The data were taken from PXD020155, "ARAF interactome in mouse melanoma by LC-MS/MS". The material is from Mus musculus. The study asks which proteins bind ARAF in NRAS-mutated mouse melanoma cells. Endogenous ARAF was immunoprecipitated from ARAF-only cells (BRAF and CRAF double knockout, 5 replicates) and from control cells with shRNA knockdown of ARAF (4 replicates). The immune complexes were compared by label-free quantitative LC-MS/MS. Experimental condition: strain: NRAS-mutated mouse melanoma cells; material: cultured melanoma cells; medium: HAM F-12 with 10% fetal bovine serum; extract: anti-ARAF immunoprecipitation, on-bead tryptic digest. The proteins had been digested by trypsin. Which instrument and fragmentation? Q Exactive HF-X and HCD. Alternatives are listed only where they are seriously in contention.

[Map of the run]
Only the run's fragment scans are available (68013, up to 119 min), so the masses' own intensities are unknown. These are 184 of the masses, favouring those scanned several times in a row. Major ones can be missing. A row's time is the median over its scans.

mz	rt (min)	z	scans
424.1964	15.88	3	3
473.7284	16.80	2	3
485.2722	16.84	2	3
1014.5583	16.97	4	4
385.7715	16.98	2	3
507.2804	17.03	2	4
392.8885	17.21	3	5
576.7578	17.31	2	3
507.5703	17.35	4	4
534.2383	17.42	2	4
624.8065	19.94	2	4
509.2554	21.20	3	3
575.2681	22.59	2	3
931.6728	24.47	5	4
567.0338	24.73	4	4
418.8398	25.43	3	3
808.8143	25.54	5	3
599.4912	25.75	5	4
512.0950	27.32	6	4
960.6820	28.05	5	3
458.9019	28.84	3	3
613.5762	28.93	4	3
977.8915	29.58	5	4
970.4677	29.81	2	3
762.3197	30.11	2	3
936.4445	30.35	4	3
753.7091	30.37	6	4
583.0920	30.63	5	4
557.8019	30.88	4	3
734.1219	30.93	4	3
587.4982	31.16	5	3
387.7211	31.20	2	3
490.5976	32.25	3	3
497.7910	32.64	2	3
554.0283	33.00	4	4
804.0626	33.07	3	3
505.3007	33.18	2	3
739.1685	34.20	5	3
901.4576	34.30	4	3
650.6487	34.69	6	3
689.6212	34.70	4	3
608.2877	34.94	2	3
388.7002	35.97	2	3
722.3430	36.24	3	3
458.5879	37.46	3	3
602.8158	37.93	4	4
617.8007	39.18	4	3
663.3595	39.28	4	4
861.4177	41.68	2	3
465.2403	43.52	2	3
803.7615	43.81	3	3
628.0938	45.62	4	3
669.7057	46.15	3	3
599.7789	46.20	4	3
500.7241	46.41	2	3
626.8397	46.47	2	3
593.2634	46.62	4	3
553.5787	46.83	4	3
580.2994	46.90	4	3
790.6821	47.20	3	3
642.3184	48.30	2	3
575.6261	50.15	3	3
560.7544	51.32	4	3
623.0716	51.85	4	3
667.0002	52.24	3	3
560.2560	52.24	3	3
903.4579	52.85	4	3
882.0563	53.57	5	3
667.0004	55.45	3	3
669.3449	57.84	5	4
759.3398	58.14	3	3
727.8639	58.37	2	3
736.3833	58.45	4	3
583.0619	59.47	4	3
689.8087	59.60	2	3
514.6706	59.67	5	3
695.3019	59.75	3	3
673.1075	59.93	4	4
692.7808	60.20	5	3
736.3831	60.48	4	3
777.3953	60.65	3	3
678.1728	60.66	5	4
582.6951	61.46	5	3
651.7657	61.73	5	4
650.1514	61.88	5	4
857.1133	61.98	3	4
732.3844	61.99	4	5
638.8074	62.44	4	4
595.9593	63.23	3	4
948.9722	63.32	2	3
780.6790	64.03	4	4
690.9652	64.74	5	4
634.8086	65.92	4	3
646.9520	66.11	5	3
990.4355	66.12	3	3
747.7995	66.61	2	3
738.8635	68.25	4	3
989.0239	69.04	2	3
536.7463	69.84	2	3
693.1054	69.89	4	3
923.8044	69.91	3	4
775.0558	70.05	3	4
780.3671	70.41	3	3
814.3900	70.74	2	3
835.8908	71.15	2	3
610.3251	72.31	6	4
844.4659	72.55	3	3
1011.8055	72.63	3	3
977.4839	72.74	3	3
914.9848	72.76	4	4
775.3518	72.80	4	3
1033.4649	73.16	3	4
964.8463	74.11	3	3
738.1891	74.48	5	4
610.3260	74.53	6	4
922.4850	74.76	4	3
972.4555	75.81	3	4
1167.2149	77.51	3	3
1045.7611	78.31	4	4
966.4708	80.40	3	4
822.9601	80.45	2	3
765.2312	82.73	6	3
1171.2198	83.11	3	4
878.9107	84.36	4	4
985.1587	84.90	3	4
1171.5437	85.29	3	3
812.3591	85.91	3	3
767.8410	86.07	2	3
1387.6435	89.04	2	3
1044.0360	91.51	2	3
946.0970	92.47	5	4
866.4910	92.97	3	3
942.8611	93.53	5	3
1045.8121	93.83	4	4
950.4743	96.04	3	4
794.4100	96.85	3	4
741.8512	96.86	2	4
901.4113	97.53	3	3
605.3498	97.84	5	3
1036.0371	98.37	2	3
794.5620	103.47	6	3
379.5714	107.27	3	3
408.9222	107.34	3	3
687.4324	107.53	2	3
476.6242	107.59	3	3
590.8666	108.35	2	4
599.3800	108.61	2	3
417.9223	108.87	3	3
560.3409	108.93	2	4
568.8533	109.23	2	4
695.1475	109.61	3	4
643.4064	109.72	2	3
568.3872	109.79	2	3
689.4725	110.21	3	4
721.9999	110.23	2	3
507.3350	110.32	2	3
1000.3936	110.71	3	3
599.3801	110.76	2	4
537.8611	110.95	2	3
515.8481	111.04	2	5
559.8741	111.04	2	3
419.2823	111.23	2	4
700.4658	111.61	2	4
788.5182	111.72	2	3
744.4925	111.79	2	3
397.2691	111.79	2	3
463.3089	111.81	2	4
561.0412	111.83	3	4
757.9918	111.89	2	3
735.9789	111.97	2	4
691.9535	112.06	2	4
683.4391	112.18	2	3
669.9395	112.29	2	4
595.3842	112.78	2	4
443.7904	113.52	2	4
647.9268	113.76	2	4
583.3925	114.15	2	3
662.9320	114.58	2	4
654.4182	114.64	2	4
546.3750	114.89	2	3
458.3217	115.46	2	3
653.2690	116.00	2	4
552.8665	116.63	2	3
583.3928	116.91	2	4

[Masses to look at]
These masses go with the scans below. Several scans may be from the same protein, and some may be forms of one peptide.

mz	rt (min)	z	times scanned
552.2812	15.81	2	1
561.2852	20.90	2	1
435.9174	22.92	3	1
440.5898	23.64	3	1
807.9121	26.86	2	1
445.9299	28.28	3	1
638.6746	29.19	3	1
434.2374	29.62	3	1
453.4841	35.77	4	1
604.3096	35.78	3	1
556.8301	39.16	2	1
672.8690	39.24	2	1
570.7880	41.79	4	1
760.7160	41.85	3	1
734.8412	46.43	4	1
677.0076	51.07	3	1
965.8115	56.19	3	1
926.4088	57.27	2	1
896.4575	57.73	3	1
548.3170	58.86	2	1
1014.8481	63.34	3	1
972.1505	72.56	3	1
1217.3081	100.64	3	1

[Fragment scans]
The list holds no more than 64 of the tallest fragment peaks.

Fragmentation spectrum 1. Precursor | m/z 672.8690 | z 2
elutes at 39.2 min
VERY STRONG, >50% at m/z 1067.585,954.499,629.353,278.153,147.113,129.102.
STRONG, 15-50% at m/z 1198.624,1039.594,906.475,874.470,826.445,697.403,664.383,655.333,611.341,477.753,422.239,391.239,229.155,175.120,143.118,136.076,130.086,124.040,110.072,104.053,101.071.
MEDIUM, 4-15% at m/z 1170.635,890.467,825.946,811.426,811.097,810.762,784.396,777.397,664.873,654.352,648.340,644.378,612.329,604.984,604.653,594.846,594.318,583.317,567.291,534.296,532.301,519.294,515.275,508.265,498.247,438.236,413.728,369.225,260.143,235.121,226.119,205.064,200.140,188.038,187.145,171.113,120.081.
Plausible peptides: {"AVQRLEEQLMK": 0.99}
Source protein: DNA topoisomerase 1 (Top1, Q04750)
Peak assignments: 101.071 [immonium Q], 104.053 [immonium M], 129.102 [y1-H2O], 130.086 [y1-NH3], 143.118 [a2], 147.113 [y1], 171.113 [b2], 260.143 [y2-H2O], 278.153 [y2], 391.239 [y3], 413.728 [b7++], 477.753 [b8++], 515.275 [y8-NH3++], 519.294 [y4], 534.296 [b9++], 648.340 [y5], 697.403 [b6], 826.445 [b7], 890.467 [y7], 954.499 [b8], 1039.594 [a9], 1067.585 [b9], 1170.635 [a10], 1198.624 [b10]

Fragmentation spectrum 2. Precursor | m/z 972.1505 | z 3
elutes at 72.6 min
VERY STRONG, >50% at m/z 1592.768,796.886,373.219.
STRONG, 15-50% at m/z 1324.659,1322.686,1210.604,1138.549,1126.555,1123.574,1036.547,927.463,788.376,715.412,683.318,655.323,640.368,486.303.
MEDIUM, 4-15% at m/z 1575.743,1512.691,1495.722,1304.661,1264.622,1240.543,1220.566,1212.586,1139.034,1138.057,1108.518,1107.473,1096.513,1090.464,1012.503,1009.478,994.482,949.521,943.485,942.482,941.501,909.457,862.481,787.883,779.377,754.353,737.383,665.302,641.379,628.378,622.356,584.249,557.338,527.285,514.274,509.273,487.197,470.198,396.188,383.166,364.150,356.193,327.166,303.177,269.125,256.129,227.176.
Plausible peptides: {"LISPASAPGSMGGPVPGNNSSSSFSAAIPTR": 0.99}
Source protein: TBC1 domain family member 5 (Tbc1d5, Q80XQ2)
Peak assignments: 227.176 [b2], 256.129 [internal SPA], 269.125 [internal PGN], 327.166 [internal PASA], 356.193 [y3-NH3], 373.219 [y3], 383.166 [internal PGNN], 470.198 [internal PGNNS], 486.303 [y4], 487.197 [internal PGSMGG], 557.338 [y5], 622.356 [b7-H2O], 628.378 [y6], 640.368 [b7], 715.412 [y7], 787.883 [y16-H2O++], 788.376 [y16-NH3++], 796.886 [y16++], 862.481 [y8], 949.521 [y9], 1012.503 [b11], 1036.547 [y10], 1123.574 [y11], 1126.555 [b13], 1138.057 [y24++], 1138.549 [y24++ M+1], 1210.604 [y12], 1304.661 [b15-H2O], 1322.686 [b15], 1324.659 [y13], 1495.722 [y15], 1575.743 [y16-NH3], 1592.768 [y16]

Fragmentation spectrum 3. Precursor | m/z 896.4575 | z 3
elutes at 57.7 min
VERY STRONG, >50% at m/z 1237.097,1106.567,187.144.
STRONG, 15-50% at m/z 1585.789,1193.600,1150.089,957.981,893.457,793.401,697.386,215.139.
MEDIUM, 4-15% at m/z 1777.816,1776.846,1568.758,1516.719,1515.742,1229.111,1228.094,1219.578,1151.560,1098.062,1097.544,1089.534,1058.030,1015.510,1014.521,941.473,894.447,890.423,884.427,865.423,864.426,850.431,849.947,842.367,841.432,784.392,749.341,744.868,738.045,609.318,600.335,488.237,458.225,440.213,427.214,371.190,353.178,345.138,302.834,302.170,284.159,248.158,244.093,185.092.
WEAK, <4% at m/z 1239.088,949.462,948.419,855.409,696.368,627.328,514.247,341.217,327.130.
Plausible peptides: {"TISSSPSIESLPGGREFTGSPPPSATK": 0.99}
Source protein: TBC1 domain family member 5 (Tbc1d5, Q80XQ2)
Peak assignments: 185.092 [internal SP], 187.144 [a2], 215.139 [b2], 248.158 [y2], 284.159 [b3-H2O], 302.170 [b3], 353.178 [internal PPSA], 371.190 [b4-H2O], 427.214 [internal PSIE], 458.225 [b5-H2O], 514.247 [internal PSIES], 600.335 [y6], 627.328 [internal PSIESL], 697.386 [y7], 744.868 [y15++], 784.392 [y16-H2O++], 793.401 [y16++], 841.432 [y9], 849.947 [y17++], 864.426 [b17-H2O++], 884.427 [b9-H2O], 893.457 [y18++], 949.462 [y19-NH3++], 957.981 [y19++], 1014.521 [y20++], 1058.030 [y21++], 1097.544 [y22-H2O++], 1098.062 [y22-NH3++], 1106.567 [y22++], 1150.089 [y23++], 1193.600 [y24++], 1228.094 [y25-H2O++], 1237.097 [y25++], 1568.758 [y16-NH3], 1585.789 [y16]

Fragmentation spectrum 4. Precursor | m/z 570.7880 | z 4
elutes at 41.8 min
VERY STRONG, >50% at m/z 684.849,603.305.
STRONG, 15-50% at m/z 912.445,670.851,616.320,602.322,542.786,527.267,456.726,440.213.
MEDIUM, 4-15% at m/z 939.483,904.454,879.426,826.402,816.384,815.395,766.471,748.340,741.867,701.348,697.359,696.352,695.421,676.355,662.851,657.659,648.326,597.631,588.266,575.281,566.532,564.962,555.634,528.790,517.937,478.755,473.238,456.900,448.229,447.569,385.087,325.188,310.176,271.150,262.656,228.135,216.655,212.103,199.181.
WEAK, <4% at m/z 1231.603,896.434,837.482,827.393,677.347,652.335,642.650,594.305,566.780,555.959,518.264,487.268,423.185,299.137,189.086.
Plausible peptides: {"RNPRPATYQFHPNLDYYK": 0.99}
Source protein: TBC1 domain family member 5 (Tbc1d5, Q80XQ2)
Peak assignments: 212.103 [internal NP], 228.135 [internal NL], 262.656 [b4++], 271.150 [b2], 310.176 [y2], 325.188 [internal PNL], 440.213 [internal PNLD], 456.726 [y7++], 456.900 [b11+++], 473.238 [y3], 478.755 [b8++], 527.267 [b13+++], 542.786 [b9++], 564.962 [b14+++], 566.532 [precursor-NH3++++], 566.780 [precursor-NH3++++ M+1], 588.266 [y4], 603.305 [b15+++], 616.320 [b10++], 657.659 [b16+++], 684.849 [b11++], 701.348 [y5], 815.395 [y6], 904.454 [b15++], 912.445 [y7], 939.483 [b8-NH3]

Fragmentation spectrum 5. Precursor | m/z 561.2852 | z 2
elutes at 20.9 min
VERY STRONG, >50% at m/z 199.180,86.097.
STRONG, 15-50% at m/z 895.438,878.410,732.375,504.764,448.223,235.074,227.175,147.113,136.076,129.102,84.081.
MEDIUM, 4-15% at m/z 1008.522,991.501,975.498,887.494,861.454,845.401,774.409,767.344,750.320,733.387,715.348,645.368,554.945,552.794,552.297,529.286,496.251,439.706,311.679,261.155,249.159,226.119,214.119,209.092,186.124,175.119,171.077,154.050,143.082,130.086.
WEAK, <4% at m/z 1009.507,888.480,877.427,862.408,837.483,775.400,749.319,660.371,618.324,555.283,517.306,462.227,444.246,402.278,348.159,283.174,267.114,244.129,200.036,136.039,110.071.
Plausible peptides: {"SM(ox)IEQDVKR": 0.99}
Source protein: TBC1 domain family member 5 (Tbc1d5, Q80XQ2)
Peak assignments: 84.081 [immonium K-NH3], 86.097 [immonium L/I], 171.077 [b2-CH4SO], 175.119 [y1], 235.074 [b2], 348.159 [b3], 402.278 [y3], 444.246 [y7++], 517.306 [y4], 529.286 [precursor-CH4SO++], 645.368 [y5], 774.409 [y6], 887.494 [y7]
Probably mixed in: LLYNRSNNK, charge 2, m/z 561.31; its peaks: 147.113 [y1], 227.175 [b2], 261.155 [y2], 462.227 [y4], 732.375 [y6], 861.454 [b7], 895.438 [y7], 975.498 [b8], 1008.522 [y8]

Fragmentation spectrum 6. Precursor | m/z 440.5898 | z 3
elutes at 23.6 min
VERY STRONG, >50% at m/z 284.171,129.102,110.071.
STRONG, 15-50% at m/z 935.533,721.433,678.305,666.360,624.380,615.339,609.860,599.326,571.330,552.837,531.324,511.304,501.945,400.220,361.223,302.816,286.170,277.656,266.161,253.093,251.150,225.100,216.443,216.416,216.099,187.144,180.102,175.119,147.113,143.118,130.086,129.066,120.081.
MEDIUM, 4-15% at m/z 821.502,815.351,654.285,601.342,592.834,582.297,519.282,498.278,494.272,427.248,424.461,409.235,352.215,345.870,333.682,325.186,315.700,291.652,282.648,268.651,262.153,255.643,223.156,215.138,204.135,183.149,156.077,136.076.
Plausible peptides: {"TNAR(me2)GAPLNIHK": 0.85, "another sequence or form": 0.15}
Source protein: TBC1 domain family member 5 (Tbc1d5, Q80XQ2)
Peak assignments: 110.071 [immonium H], 129.102 [y1-H2O], 130.086 [y1-NH3], 147.113 [y1], 216.099 [b2], 255.643 [b5-H2O++], 266.161 [y2-H2O], 284.171 [y2], 291.652 [b6-NH3++], 325.186 [internal PLN], 361.223 [y6++], 494.272 [y4-NH3], 511.304 [y4], 552.837 [y10++], 571.330 [a6], 582.297 [b6-NH3], 599.326 [b6], 601.342 [y11-NH3++], 609.860 [y11++], 624.380 [y5], 721.433 [y6]

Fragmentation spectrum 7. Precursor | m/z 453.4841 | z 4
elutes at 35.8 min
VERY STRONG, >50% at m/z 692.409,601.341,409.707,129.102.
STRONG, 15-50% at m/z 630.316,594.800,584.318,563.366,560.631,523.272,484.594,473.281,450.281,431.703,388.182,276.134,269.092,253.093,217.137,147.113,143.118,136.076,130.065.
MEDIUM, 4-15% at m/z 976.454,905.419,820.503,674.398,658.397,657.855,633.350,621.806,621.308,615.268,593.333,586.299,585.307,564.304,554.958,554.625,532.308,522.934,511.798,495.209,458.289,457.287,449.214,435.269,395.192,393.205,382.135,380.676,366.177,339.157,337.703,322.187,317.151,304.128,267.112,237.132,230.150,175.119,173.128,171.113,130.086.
Plausible peptides: {"MLDHEYTTKEIFRK": 0.99}
Source protein: DNA topoisomerase 1 (Top1, Q04750)
Peak assignments: 129.102 [y1-H2O], 130.086 [y1-NH3], 136.076 [immonium Y], 147.113 [y1], 217.137 [a2], 337.703 [y5-H2O++], 366.177 [internal LDH], 382.135 [internal DHE], 450.281 [y3], 484.594 [y11+++], 495.209 [internal EYTT], 511.798 [y8++], 522.934 [y12+++], 523.272 [y12+++ M+1], 560.631 [y13+++], 563.366 [y4], 593.333 [y9++], 657.855 [y10++], 674.398 [y5-H2O], 692.409 [y5], 820.503 [y6]

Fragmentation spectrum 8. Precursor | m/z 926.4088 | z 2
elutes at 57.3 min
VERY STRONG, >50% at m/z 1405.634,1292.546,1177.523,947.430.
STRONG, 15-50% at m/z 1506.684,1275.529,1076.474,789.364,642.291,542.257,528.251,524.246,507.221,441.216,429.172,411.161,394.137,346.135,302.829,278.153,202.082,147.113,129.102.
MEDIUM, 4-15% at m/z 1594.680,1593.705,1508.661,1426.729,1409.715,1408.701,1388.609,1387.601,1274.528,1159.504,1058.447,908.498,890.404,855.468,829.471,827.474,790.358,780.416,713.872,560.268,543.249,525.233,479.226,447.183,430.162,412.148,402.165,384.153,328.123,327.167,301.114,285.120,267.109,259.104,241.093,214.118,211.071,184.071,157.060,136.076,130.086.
Plausible peptides: {"GSNSTLDTEGTFNSYMK": 0.99}
Source protein: TBC1 domain family member 5 (Tbc1d5, Q80XQ2)
Peak assignments: 129.102 [y1-H2O], 130.086 [y1-NH3], 136.076 [immonium Y], 147.113 [y1], 184.071 [internal SN-H2O], 202.082 [internal SN], 241.093 [b3-H2O], 259.104 [b3], 278.153 [y2], 328.123 [b4-H2O], 346.135 [b4], 429.172 [b5-H2O], 430.162 [b5-NH3], 441.216 [y3], 447.183 [b5], 528.251 [y4], 542.257 [b6-H2O], 543.249 [b6-NH3], 560.268 [b6], 642.291 [y5], 789.364 [y6], 890.404 [y7], 947.430 [y8], 1076.474 [y9], 1159.504 [y10-H2O], 1177.523 [y10], 1274.528 [y11-H2O], 1275.529 [y11-NH3], 1292.546 [y11], 1388.609 [y12-NH3], 1405.634 [y12], 1506.684 [y13], 1593.705 [y14]

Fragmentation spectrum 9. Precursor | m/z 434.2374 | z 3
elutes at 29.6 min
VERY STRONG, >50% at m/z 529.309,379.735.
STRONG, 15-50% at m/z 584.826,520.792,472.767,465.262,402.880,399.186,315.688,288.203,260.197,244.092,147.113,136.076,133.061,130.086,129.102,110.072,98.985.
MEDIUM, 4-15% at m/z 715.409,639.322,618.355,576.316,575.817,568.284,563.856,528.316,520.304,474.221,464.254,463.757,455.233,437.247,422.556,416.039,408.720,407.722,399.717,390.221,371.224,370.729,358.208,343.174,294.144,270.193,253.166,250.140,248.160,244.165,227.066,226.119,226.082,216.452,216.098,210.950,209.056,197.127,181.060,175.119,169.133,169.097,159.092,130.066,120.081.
Plausible peptides: {"DQLADARRDLK": 0.99}
Source protein: DNA topoisomerase 1 (Top1, Q04750)
Peak assignments: 129.102 [y1-H2O], 130.086 [y1-NH3], 147.113 [y1], 216.098 [a2], 226.082 [b2-H2O], 227.066 [b2-NH3], 244.092 [b2], 260.197 [y2], 343.174 [internal DAR], 370.729 [y6-H2O++], 371.224 [y6-NH3++], 379.735 [y6++], 437.247 [y7++], 455.233 [b8-NH3++], 463.757 [y8-H2O++], 464.254 [y8-NH3++], 472.767 [y8++], 520.304 [y9-H2O++], 520.792 [y9-NH3++], 529.309 [y9++], 584.826 [y10-NH3++]

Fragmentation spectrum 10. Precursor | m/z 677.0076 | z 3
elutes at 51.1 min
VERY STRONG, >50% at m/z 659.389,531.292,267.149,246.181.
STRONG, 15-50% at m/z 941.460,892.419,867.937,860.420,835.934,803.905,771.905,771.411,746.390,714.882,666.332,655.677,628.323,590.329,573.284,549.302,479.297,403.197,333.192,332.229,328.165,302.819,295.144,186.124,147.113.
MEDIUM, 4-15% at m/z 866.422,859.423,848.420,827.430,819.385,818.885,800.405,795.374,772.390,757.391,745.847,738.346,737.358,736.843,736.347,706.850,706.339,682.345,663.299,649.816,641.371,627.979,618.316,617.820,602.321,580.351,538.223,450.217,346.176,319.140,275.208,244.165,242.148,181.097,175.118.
Plausible peptides: {"FFQDKELRSM(ox)IEQDVK": 0.99}
Source protein: TBC1 domain family member 5 (Tbc1d5, Q80XQ2)
Peak assignments: 147.113 [y1], 246.181 [y2], 267.149 [a2], 295.144 [b2], 538.223 [b4], 617.820 [y10++], 618.316 [y5], 627.979 [y15+++], 649.816 [b10++], 655.677 [precursor-CH4SO+++], 666.332 [b5], 682.345 [y11++], 746.390 [y12++], 771.905 [y13-CH4SO++], 795.374 [b6], 803.905 [y13++], 835.934 [y14-CH4SO++], 859.423 [y14-NH3++], 860.420 [y7-H2O], 867.937 [y14++], 892.419 [b14++], 941.460 [y15++]

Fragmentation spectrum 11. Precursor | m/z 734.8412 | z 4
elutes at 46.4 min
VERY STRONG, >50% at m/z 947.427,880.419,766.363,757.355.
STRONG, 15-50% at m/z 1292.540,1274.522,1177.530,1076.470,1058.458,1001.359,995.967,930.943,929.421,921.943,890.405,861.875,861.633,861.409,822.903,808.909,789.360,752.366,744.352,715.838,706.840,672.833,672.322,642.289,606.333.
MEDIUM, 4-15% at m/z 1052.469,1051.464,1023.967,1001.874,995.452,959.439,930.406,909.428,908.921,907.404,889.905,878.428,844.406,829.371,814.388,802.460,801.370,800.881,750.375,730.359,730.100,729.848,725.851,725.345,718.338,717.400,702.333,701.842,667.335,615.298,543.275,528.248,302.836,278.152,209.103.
Compared with scan 8, this peptide measures about 1084.53 Da heavier. The peaks in common include scan 8's y2, y4, y5, y6, y7, y8, y9 and y11.
Plausible peptides: {"TRGDLSQNGRGSNSTLDTEGTFNSYMK": 0.99}
Source protein: TBC1 domain family member 5 (Tbc1d5, Q80XQ2)
Peak assignments: 278.152 [y2], 528.248 [y4], 543.275 [b10++], 615.298 [b12++], 642.289 [y5], 672.322 [b13++], 706.840 [b14-H2O++], 715.838 [b14++], 757.355 [b15-H2O++], 766.363 [b15++], 789.360 [y6], 814.388 [b16-NH3++], 822.903 [b16++], 880.419 [b17++], 890.405 [y7], 921.943 [b18-H2O++], 929.421 [y8-H2O], 930.406 [y8-NH3], 930.943 [b18++], 947.427 [y8], 995.452 [b19++], 1023.967 [b20++], 1058.458 [y9-H2O], 1076.470 [y9], 1274.522 [y11-H2O], 1292.540 [y11]

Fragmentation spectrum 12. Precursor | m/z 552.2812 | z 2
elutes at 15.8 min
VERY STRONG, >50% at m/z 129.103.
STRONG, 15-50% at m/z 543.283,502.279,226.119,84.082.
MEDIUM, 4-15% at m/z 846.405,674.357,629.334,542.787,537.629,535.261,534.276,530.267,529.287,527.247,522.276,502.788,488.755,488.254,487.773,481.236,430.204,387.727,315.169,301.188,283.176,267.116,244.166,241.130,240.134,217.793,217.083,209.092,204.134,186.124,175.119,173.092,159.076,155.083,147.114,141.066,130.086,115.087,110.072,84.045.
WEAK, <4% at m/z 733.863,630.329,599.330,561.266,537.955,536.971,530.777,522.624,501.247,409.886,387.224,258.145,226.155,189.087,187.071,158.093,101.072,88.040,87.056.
Plausible peptides: {"TRGDLSQNGR": 0.90}
Source protein: TBC1 domain family member 5 (Tbc1d5, Q80XQ2)
Peak assignments: 84.045 [immonium Q-NH3], 87.056 [immonium N], 88.040 [immonium D], 101.072 [immonium Q], 158.093 [y1-NH3], 175.119 [y1], 241.130 [b2-NH3], 430.204 [b4], 543.283 [b5], 561.266 [y5], 630.329 [b6], 674.357 [y6], 846.405 [y8]

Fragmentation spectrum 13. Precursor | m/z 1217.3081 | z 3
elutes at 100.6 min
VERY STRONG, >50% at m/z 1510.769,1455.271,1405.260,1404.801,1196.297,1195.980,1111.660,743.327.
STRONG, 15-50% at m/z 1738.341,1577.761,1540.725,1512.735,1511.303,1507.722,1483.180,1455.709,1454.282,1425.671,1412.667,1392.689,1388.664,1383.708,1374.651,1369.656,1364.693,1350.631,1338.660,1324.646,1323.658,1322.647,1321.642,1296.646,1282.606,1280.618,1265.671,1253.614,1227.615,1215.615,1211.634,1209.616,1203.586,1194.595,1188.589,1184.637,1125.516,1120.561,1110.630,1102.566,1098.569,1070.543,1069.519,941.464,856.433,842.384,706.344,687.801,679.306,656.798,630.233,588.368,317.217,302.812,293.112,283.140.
Plausible peptides: {"VMDM(ox)HLVNIQDVVLQENLEKEDQILVSLAGLK": 0.60, "VM(ox)DMHLVNIQDVVLQENLEKEDQILVSLAGLK": 0.30}
Localization is not certain.
Source protein: TBC1 domain family member 5 (Tbc1d5, Q80XQ2)
Peak assignments under the best match: 317.217 [y3], 588.368 [y6], 630.233 [b5], 656.798 [b11++], 706.344 [b12++], 743.327 [b6], 842.384 [b7], 1069.519 [b9], 1211.634 [precursor-NH3+++], 1425.671 [b24++], 1454.282 [y26++], 1510.769 [b13]

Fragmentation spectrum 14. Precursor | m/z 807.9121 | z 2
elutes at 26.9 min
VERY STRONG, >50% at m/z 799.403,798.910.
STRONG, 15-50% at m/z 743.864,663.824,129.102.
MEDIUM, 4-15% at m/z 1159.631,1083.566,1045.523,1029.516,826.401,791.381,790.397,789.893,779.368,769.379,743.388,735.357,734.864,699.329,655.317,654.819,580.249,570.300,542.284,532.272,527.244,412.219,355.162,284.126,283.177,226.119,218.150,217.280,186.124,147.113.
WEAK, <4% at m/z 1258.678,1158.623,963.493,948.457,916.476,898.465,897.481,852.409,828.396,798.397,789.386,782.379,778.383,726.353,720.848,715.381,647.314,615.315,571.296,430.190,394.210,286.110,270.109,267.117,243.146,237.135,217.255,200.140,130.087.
Plausible peptides: {"QGRLDELRDQDAAK": 0.98}
Source protein: Surfeit locus protein 6 (Surf6, P70279)
Peak assignments: 129.102 [y1-H2O], 130.087 [y1-NH3], 147.113 [y1], 200.140 [y2-H2O], 218.150 [y2], 532.272 [y5], 542.284 [b9++], 570.300 [b5], 654.819 [b11-H2O++], 655.317 [b11-NH3++], 663.824 [b11++], 699.329 [b6], 715.381 [y12++], 726.353 [b13-NH3++], 734.864 [b13++], 735.357 [y13-NH3++], 798.910 [precursor-H2O++], 799.403 [precursor-NH3++], 898.465 [y8-H2O], 916.476 [y8], 1045.523 [y9], 1083.566 [b9]

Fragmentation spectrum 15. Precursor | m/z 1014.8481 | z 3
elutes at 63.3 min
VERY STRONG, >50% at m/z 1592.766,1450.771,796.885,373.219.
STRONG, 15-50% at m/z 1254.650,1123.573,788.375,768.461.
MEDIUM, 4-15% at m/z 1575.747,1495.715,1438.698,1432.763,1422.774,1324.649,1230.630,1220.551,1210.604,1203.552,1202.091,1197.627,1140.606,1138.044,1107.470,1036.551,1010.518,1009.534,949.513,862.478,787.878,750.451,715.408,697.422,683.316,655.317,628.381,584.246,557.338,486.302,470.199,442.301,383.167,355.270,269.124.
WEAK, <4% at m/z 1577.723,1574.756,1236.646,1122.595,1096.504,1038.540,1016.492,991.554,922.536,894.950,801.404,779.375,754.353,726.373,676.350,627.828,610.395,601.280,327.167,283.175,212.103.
Against scan 2, the neutral mass is about 128.09 Da heavier. Shared peaks include scan 2's y10, y11, y12, y13, y15, y16, y16++ and y24++. Shifted by that mass: that scan's b2 to 355.270 (b3 here), b7 to 768.461 (b8 here), b11 to 1140.606 (b12 here), b13 to 1254.650 (b14 here), b15 to 1450.771 (b16 here).
Plausible peptides: {"KLISPASAPGSMGGPVPGNNSSSSFSAAIPTR": 0.99}
Source protein: TBC1 domain family member 5 (Tbc1d5, Q80XQ2)
Peak assignments: 212.103 [internal GGP], 269.124 [internal PGN], 327.167 [internal PASA], 355.270 [b3], 373.219 [y3], 383.167 [internal PGNN], 442.301 [b4], 470.199 [internal PGNNS], 486.302 [y4], 557.338 [y5], 610.395 [b6], 627.828 [b14++], 628.381 [y6], 676.350 [b15++], 697.422 [b7], 715.408 [y7], 750.451 [b8-H2O], 768.461 [b8], 787.878 [y16-H2O++], 788.375 [y16-NH3++], 796.885 [y16++], 862.478 [y8], 894.950 [y18++], 922.536 [b10], 949.513 [y9], 991.554 [b11-H2O], 1036.551 [y10], 1122.595 [b12-H2O], 1123.573 [y11], 1138.044 [y24++], 1140.606 [b12], 1197.627 [b13], 1210.604 [y12], 1236.646 [b14-H2O], 1254.650 [b14], 1324.649 [y13], 1422.774 [a16], 1432.763 [b16-H2O], 1438.698 [y14], 1450.771 [b16], 1495.715 [y15], 1574.756 [y16-H2O], 1575.747 [y16-NH3], 1592.766 [y16]

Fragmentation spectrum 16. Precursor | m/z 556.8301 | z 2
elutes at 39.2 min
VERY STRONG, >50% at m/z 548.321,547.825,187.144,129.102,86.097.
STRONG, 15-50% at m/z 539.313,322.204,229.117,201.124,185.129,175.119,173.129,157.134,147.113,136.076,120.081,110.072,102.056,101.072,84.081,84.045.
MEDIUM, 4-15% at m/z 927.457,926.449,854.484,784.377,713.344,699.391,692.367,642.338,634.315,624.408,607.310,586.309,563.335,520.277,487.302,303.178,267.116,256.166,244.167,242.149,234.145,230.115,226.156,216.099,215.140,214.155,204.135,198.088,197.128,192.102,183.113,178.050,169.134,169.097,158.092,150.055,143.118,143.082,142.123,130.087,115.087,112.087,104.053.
Plausible peptides: {"QLLDRLQAR": 0.95}
Source protein: Surfeit locus protein 6 (Surf6, P70279)
Peak assignments: 84.045 [immonium Q-NH3], 86.097 [immonium L/I], 101.072 [a1], 112.087 [immonium R-NH3], 158.092 [y1-NH3], 175.119 [y1], 214.155 [a2], 242.149 [b2], 322.204 [y5++], 487.302 [y4], 547.825 [precursor-H2O++], 548.321 [precursor-NH3++], 854.484 [y7-NH3]

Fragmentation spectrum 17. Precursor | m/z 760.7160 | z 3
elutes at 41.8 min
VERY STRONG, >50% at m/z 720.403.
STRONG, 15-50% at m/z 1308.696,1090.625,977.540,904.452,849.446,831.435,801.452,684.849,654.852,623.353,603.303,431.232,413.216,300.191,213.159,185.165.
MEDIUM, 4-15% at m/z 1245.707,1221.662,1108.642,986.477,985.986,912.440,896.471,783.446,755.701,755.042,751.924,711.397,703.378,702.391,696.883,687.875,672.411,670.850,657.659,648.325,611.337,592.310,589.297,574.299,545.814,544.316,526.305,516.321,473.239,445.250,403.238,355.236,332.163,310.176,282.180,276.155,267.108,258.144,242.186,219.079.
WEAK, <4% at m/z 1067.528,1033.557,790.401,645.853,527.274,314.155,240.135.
The same neutral mass as scan 4, in a different charge state and at about the same time. Shared peaks include that scan's b11++, b15++, y2, y3 and y7.
Plausible peptides: {"RNPRPATYQFHPNLDYYK": 0.90}
Source protein: TBC1 domain family member 5 (Tbc1d5, Q80XQ2)
Peak assignments: 310.176 [y2], 473.239 [y3], 684.849 [b11++], 755.042 [precursor-NH3+++], 790.401 [b13++], 904.452 [b15++], 912.440 [y7], 985.986 [b16++]
Probably mixed in: VLSMLKEPPLHEK, charge 2, m/z 760.93; its peaks: 213.159 [b2], 276.155 [y2], 300.191 [b3], 413.216 [y3], 431.232 [b4], 544.316 [b5], 623.353 [y5], 672.411 [b6], 720.403 [y6], 801.452 [b7], 849.446 [y7], 977.540 [y8], 1090.625 [y9], 1108.642 [b10], 1221.662 [y10], 1245.707 [b11], 1308.696 [y11]

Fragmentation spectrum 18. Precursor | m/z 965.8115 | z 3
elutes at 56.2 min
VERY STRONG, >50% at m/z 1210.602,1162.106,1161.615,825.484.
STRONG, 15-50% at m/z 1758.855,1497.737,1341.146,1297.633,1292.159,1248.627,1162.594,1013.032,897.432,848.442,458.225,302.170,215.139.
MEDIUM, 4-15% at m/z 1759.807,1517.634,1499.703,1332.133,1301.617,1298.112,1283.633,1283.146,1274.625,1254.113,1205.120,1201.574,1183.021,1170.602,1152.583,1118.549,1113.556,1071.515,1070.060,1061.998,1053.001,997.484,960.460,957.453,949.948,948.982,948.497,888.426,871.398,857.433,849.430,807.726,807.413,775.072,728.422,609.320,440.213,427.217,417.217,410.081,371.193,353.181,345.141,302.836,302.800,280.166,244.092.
Relative to scan 3, the neutral mass is about 208.06 Da heavier. Recurring here: scan 3's b2 and b3. Moved by the same mass, divided by the ion's charge: scan 3's y16++ to 897.432 (y17++ here), y18++ to 997.484 (y19++ here), y19++ to 1061.998 (y20++ here), y20++ to 1118.549 (y21++ here), y22++ to 1210.602 (y23++ here).
Plausible peptides: {"TISSSPSIESLPGGREFTGS(ph)PPPSATKK": 0.65, "TISSSPSIESLPGGREFT(ph)GSPPPSATKK": 0.10, "another sequence or form": 0.25}
Localization is not certain.
Source protein: TBC1 domain family member 5 (Tbc1d5, Q80XQ2), if the peptide is right
Peak assignments under the best match: 215.139 [b2], 302.170 [b3], 353.181 [internal PPSA], 371.193 [b4-H2O], 427.217 [internal PSIE], 458.225 [b5-H2O], 728.422 [y7], 825.484 [y8], 848.442 [y17-H3PO4++], 888.426 [y17-H2O++], 897.432 [y17++], 948.497 [y19-H3PO4++], 997.484 [y19++], 1013.032 [y20-H3PO4++], 1053.001 [y20-H2O++], 1061.998 [y20++], 1118.549 [y21++], 1161.615 [y23-H3PO4++], 1201.574 [y23-H2O++], 1205.120 [y24-H3PO4++], 1210.602 [y23++], 1248.627 [y25-H3PO4++], 1254.113 [y24++], 1292.159 [y26-H3PO4++], 1297.633 [y12], 1332.133 [y26-H2O++], 1341.146 [y26++]

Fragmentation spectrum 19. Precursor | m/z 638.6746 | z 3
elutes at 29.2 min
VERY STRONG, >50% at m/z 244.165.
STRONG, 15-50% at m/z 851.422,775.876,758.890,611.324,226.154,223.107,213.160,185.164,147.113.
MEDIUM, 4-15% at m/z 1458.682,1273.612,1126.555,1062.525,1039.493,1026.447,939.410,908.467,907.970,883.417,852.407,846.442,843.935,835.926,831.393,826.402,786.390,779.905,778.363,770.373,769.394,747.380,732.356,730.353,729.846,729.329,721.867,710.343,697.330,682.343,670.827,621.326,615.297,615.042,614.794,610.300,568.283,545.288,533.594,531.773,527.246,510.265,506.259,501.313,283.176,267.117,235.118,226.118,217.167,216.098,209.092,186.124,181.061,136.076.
Plausible peptides: {"VLGQPHHELDSKTIDPK": 0.90}
Source protein: RNA-binding protein Musashi homolog 2 (Msi2, Q920Q6)
Peak assignments: 147.113 [y1], 185.164 [a2], 213.160 [b2], 226.154 [y2-H2O], 244.165 [y2], 721.867 [b13++], 729.329 [internal PHHELD], 758.890 [y13++], 835.926 [b15++], 851.422 [y15++], 907.970 [y16++], 908.467 [y16++ M+1], 1126.555 [b10]

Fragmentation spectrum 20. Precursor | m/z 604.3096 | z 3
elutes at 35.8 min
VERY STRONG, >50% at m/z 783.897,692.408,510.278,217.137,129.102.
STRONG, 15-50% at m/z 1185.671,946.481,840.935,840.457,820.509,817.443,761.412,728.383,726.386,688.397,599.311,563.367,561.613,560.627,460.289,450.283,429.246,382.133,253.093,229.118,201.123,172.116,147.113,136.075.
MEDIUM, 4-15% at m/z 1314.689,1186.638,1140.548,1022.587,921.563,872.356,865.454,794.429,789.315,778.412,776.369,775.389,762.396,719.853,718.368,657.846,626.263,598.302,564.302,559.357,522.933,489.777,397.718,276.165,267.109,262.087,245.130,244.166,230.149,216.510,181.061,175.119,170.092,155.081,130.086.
Same neutral mass as scan 7, at another charge and at about the same time. The peaks in common include that scan's y1, y3, y4, y5, y6, y10++, y12+++ and y13+++.
Plausible peptides: {"MLDHEYTTKEIFRK": 0.99}
Source protein: DNA topoisomerase 1 (Top1, Q04750)
Peak assignments: 129.102 [y1-H2O], 130.086 [y1-NH3], 136.075 [immonium Y], 147.113 [y1], 201.123 [internal LD-CO], 217.137 [a2], 229.118 [internal LD], 230.149 [internal TK], 245.130 [b2], 253.093 [internal DH], 267.109 [internal HE], 382.133 [internal DHE], 450.283 [y3], 522.933 [y12+++], 560.627 [y13+++], 563.367 [y4], 598.302 [precursor-H2O+++], 626.263 [b5], 657.846 [y10++], 692.408 [y5], 726.386 [y11++], 775.389 [y12-NH3++], 783.897 [y12++], 789.315 [b6], 820.509 [y6], 840.457 [y13++], 872.356 [b7-H2O], 921.563 [y7], 1022.587 [y8], 1185.671 [y9], 1314.689 [y10]

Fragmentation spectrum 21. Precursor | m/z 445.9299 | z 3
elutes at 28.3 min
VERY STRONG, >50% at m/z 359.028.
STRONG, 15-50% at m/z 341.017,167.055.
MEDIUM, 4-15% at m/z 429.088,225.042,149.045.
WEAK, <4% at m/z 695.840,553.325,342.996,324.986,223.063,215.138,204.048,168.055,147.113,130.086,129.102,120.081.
Plausible peptides: {"VNQIQDHLLKK": 0.60, "another sequence or form": 0.40}
Source protein: TBC1 domain family member 5 (Tbc1d5, Q80XQ2), if the peptide is right
Peak assignments: 129.102 [y1-H2O], 130.086 [y1-NH3], 147.113 [y1], 553.325 [y9-NH3++]

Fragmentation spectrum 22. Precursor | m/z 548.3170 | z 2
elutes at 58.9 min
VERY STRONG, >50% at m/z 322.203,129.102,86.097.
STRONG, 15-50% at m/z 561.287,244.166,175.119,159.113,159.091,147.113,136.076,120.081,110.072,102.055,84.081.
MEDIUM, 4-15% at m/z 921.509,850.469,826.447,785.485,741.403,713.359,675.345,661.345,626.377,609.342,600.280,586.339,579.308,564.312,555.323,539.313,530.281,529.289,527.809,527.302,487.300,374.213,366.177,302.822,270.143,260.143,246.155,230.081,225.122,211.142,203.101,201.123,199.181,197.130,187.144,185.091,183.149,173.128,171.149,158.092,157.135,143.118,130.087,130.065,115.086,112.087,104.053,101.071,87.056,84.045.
Against scan 16, the neutral mass is about 17.03 Da lighter. Recurring here: scan 16's y1, y4 and y5++. Moved by the same mass: scan 16's b2 to 225.122.
Plausible peptides: {"(pyro)-QLLDRLQAR": 0.99}
Source protein: Surfeit locus protein 6 (Surf6, P70279)
Peak assignments: 84.045 [a1], 86.097 [immonium L/I], 101.071 [immonium Q], 112.087 [immonium R-NH3], 158.092 [y1-NH3], 175.119 [y1], 197.130 [a2], 225.122 [b2], 246.155 [y2], 322.203 [y5++], 374.213 [y3], 487.300 [y4], 539.313 [precursor-H2O++], 609.342 [b5], 626.377 [y5-NH3], 741.403 [y6-NH3], 850.469 [b7], 921.509 [b8]

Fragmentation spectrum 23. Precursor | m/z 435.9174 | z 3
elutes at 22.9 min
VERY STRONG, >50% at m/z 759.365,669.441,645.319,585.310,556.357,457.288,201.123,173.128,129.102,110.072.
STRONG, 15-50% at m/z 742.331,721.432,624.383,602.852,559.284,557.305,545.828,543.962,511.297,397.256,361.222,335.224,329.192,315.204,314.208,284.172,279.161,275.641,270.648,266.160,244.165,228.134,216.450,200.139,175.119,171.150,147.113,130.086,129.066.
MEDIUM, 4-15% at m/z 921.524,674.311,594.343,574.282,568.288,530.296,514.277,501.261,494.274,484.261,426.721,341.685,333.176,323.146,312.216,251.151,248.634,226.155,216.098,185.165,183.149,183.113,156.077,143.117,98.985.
Relative to scan 6, the neutral mass is about 14.02 Da lighter. Shared peaks include that scan's b2, y1, y2, y4, y5, y6 and y6++. Moved by the same mass, divided by the ion's charge: that scan's b6 to 585.310, y10++ to 545.828, y11++ to 602.852.
Plausible peptides: {"TNAR(me)GAPLNIHK": 0.85, "another sequence or form": 0.15}
Source protein: TBC1 domain family member 5 (Tbc1d5, Q80XQ2)
Peak assignments: 110.072 [immonium H], 129.102 [y1-H2O], 130.086 [y1-NH3], 147.113 [y1], 216.098 [b2], 248.634 [b5-H2O++], 266.160 [y2-H2O], 284.172 [y2], 333.176 [b7-NH3++], 341.685 [b7++], 361.222 [y6++], 397.256 [y3], 494.274 [y4-NH3], 511.297 [y4], 514.277 [b5], 545.828 [y10++], 568.288 [b6-NH3], 585.310 [b6], 602.852 [y11++], 624.383 [y5], 721.432 [y6]

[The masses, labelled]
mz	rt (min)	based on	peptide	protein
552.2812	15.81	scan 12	TRGDLSQNGR	Tbc1d5
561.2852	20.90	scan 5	SM(ox)IEQDVKR	Tbc1d5
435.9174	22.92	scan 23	TNAR(me)GAPLNIHK	Tbc1d5
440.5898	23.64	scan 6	TNAR(me2)GAPLNIHK	Tbc1d5
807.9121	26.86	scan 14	QGRLDELRDQDAAK	Surf6
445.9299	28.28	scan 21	VNQIQDHLLKK (uncertain)	Tbc1d5, if the peptide is right
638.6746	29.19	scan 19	VLGQPHHELDSKTIDPK	Msi2
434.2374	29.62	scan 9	DQLADARRDLK	Top1
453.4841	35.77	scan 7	MLDHEYTTKEIFRK	Top1
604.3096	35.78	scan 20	MLDHEYTTKEIFRK	Top1
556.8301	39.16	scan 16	QLLDRLQAR	Surf6
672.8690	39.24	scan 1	AVQRLEEQLMK	Top1
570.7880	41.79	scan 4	RNPRPATYQFHPNLDYYK	Tbc1d5
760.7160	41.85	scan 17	RNPRPATYQFHPNLDYYK	Tbc1d5
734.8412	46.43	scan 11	TRGDLSQNGRGSNSTLDTEGTFNSYMK	Tbc1d5
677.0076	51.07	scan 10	FFQDKELRSM(ox)IEQDVK	Tbc1d5
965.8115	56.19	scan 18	TISSSPSIESLPGGREFTGS(ph)PPPSATKK (uncertain)	Tbc1d5, if the peptide is right
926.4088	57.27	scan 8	GSNSTLDTEGTFNSYMK	Tbc1d5
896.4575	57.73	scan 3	TISSSPSIESLPGGREFTGSPPPSATK	Tbc1d5
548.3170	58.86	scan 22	(pyro)-QLLDRLQAR	Surf6
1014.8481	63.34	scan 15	KLISPASAPGSMGGPVPGNNSSSSFSAAIPTR	Tbc1d5
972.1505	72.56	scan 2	LISPASAPGSMGGPVPGNNSSSSFSAAIPTR	Tbc1d5
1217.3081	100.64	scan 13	VMDM(ox)HLVNIQDVVLQENLEKEDQILVSLAGLK (site uncertain)	Tbc1d5

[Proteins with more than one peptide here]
- Scans 1, 7, 9 and 20: 3 peptides of DNA topoisomerase 1 (Top1, Q04750). These scans cover residues 265-278, 658-668 and 692-702 of its 767 residues.
- Scans 2, 3, 4, 5, 6, 8, 10, 11, 12, 13, 15, 17 and 23: 11 peptides of TBC1 domain family member 5 (Tbc1d5, Q80XQ2). These scans cover residues 31-57, 153-169, 416-433, 445-456, 467-498, 559-585 and 636-667 of its 815 residues. Scans 18 and 21 may belong here too.
- Scans 14, 16 and 22: 2 peptides of Surfeit locus protein 6 (Surf6, P70279). These scans cover residues 232-254 of its 355 residues.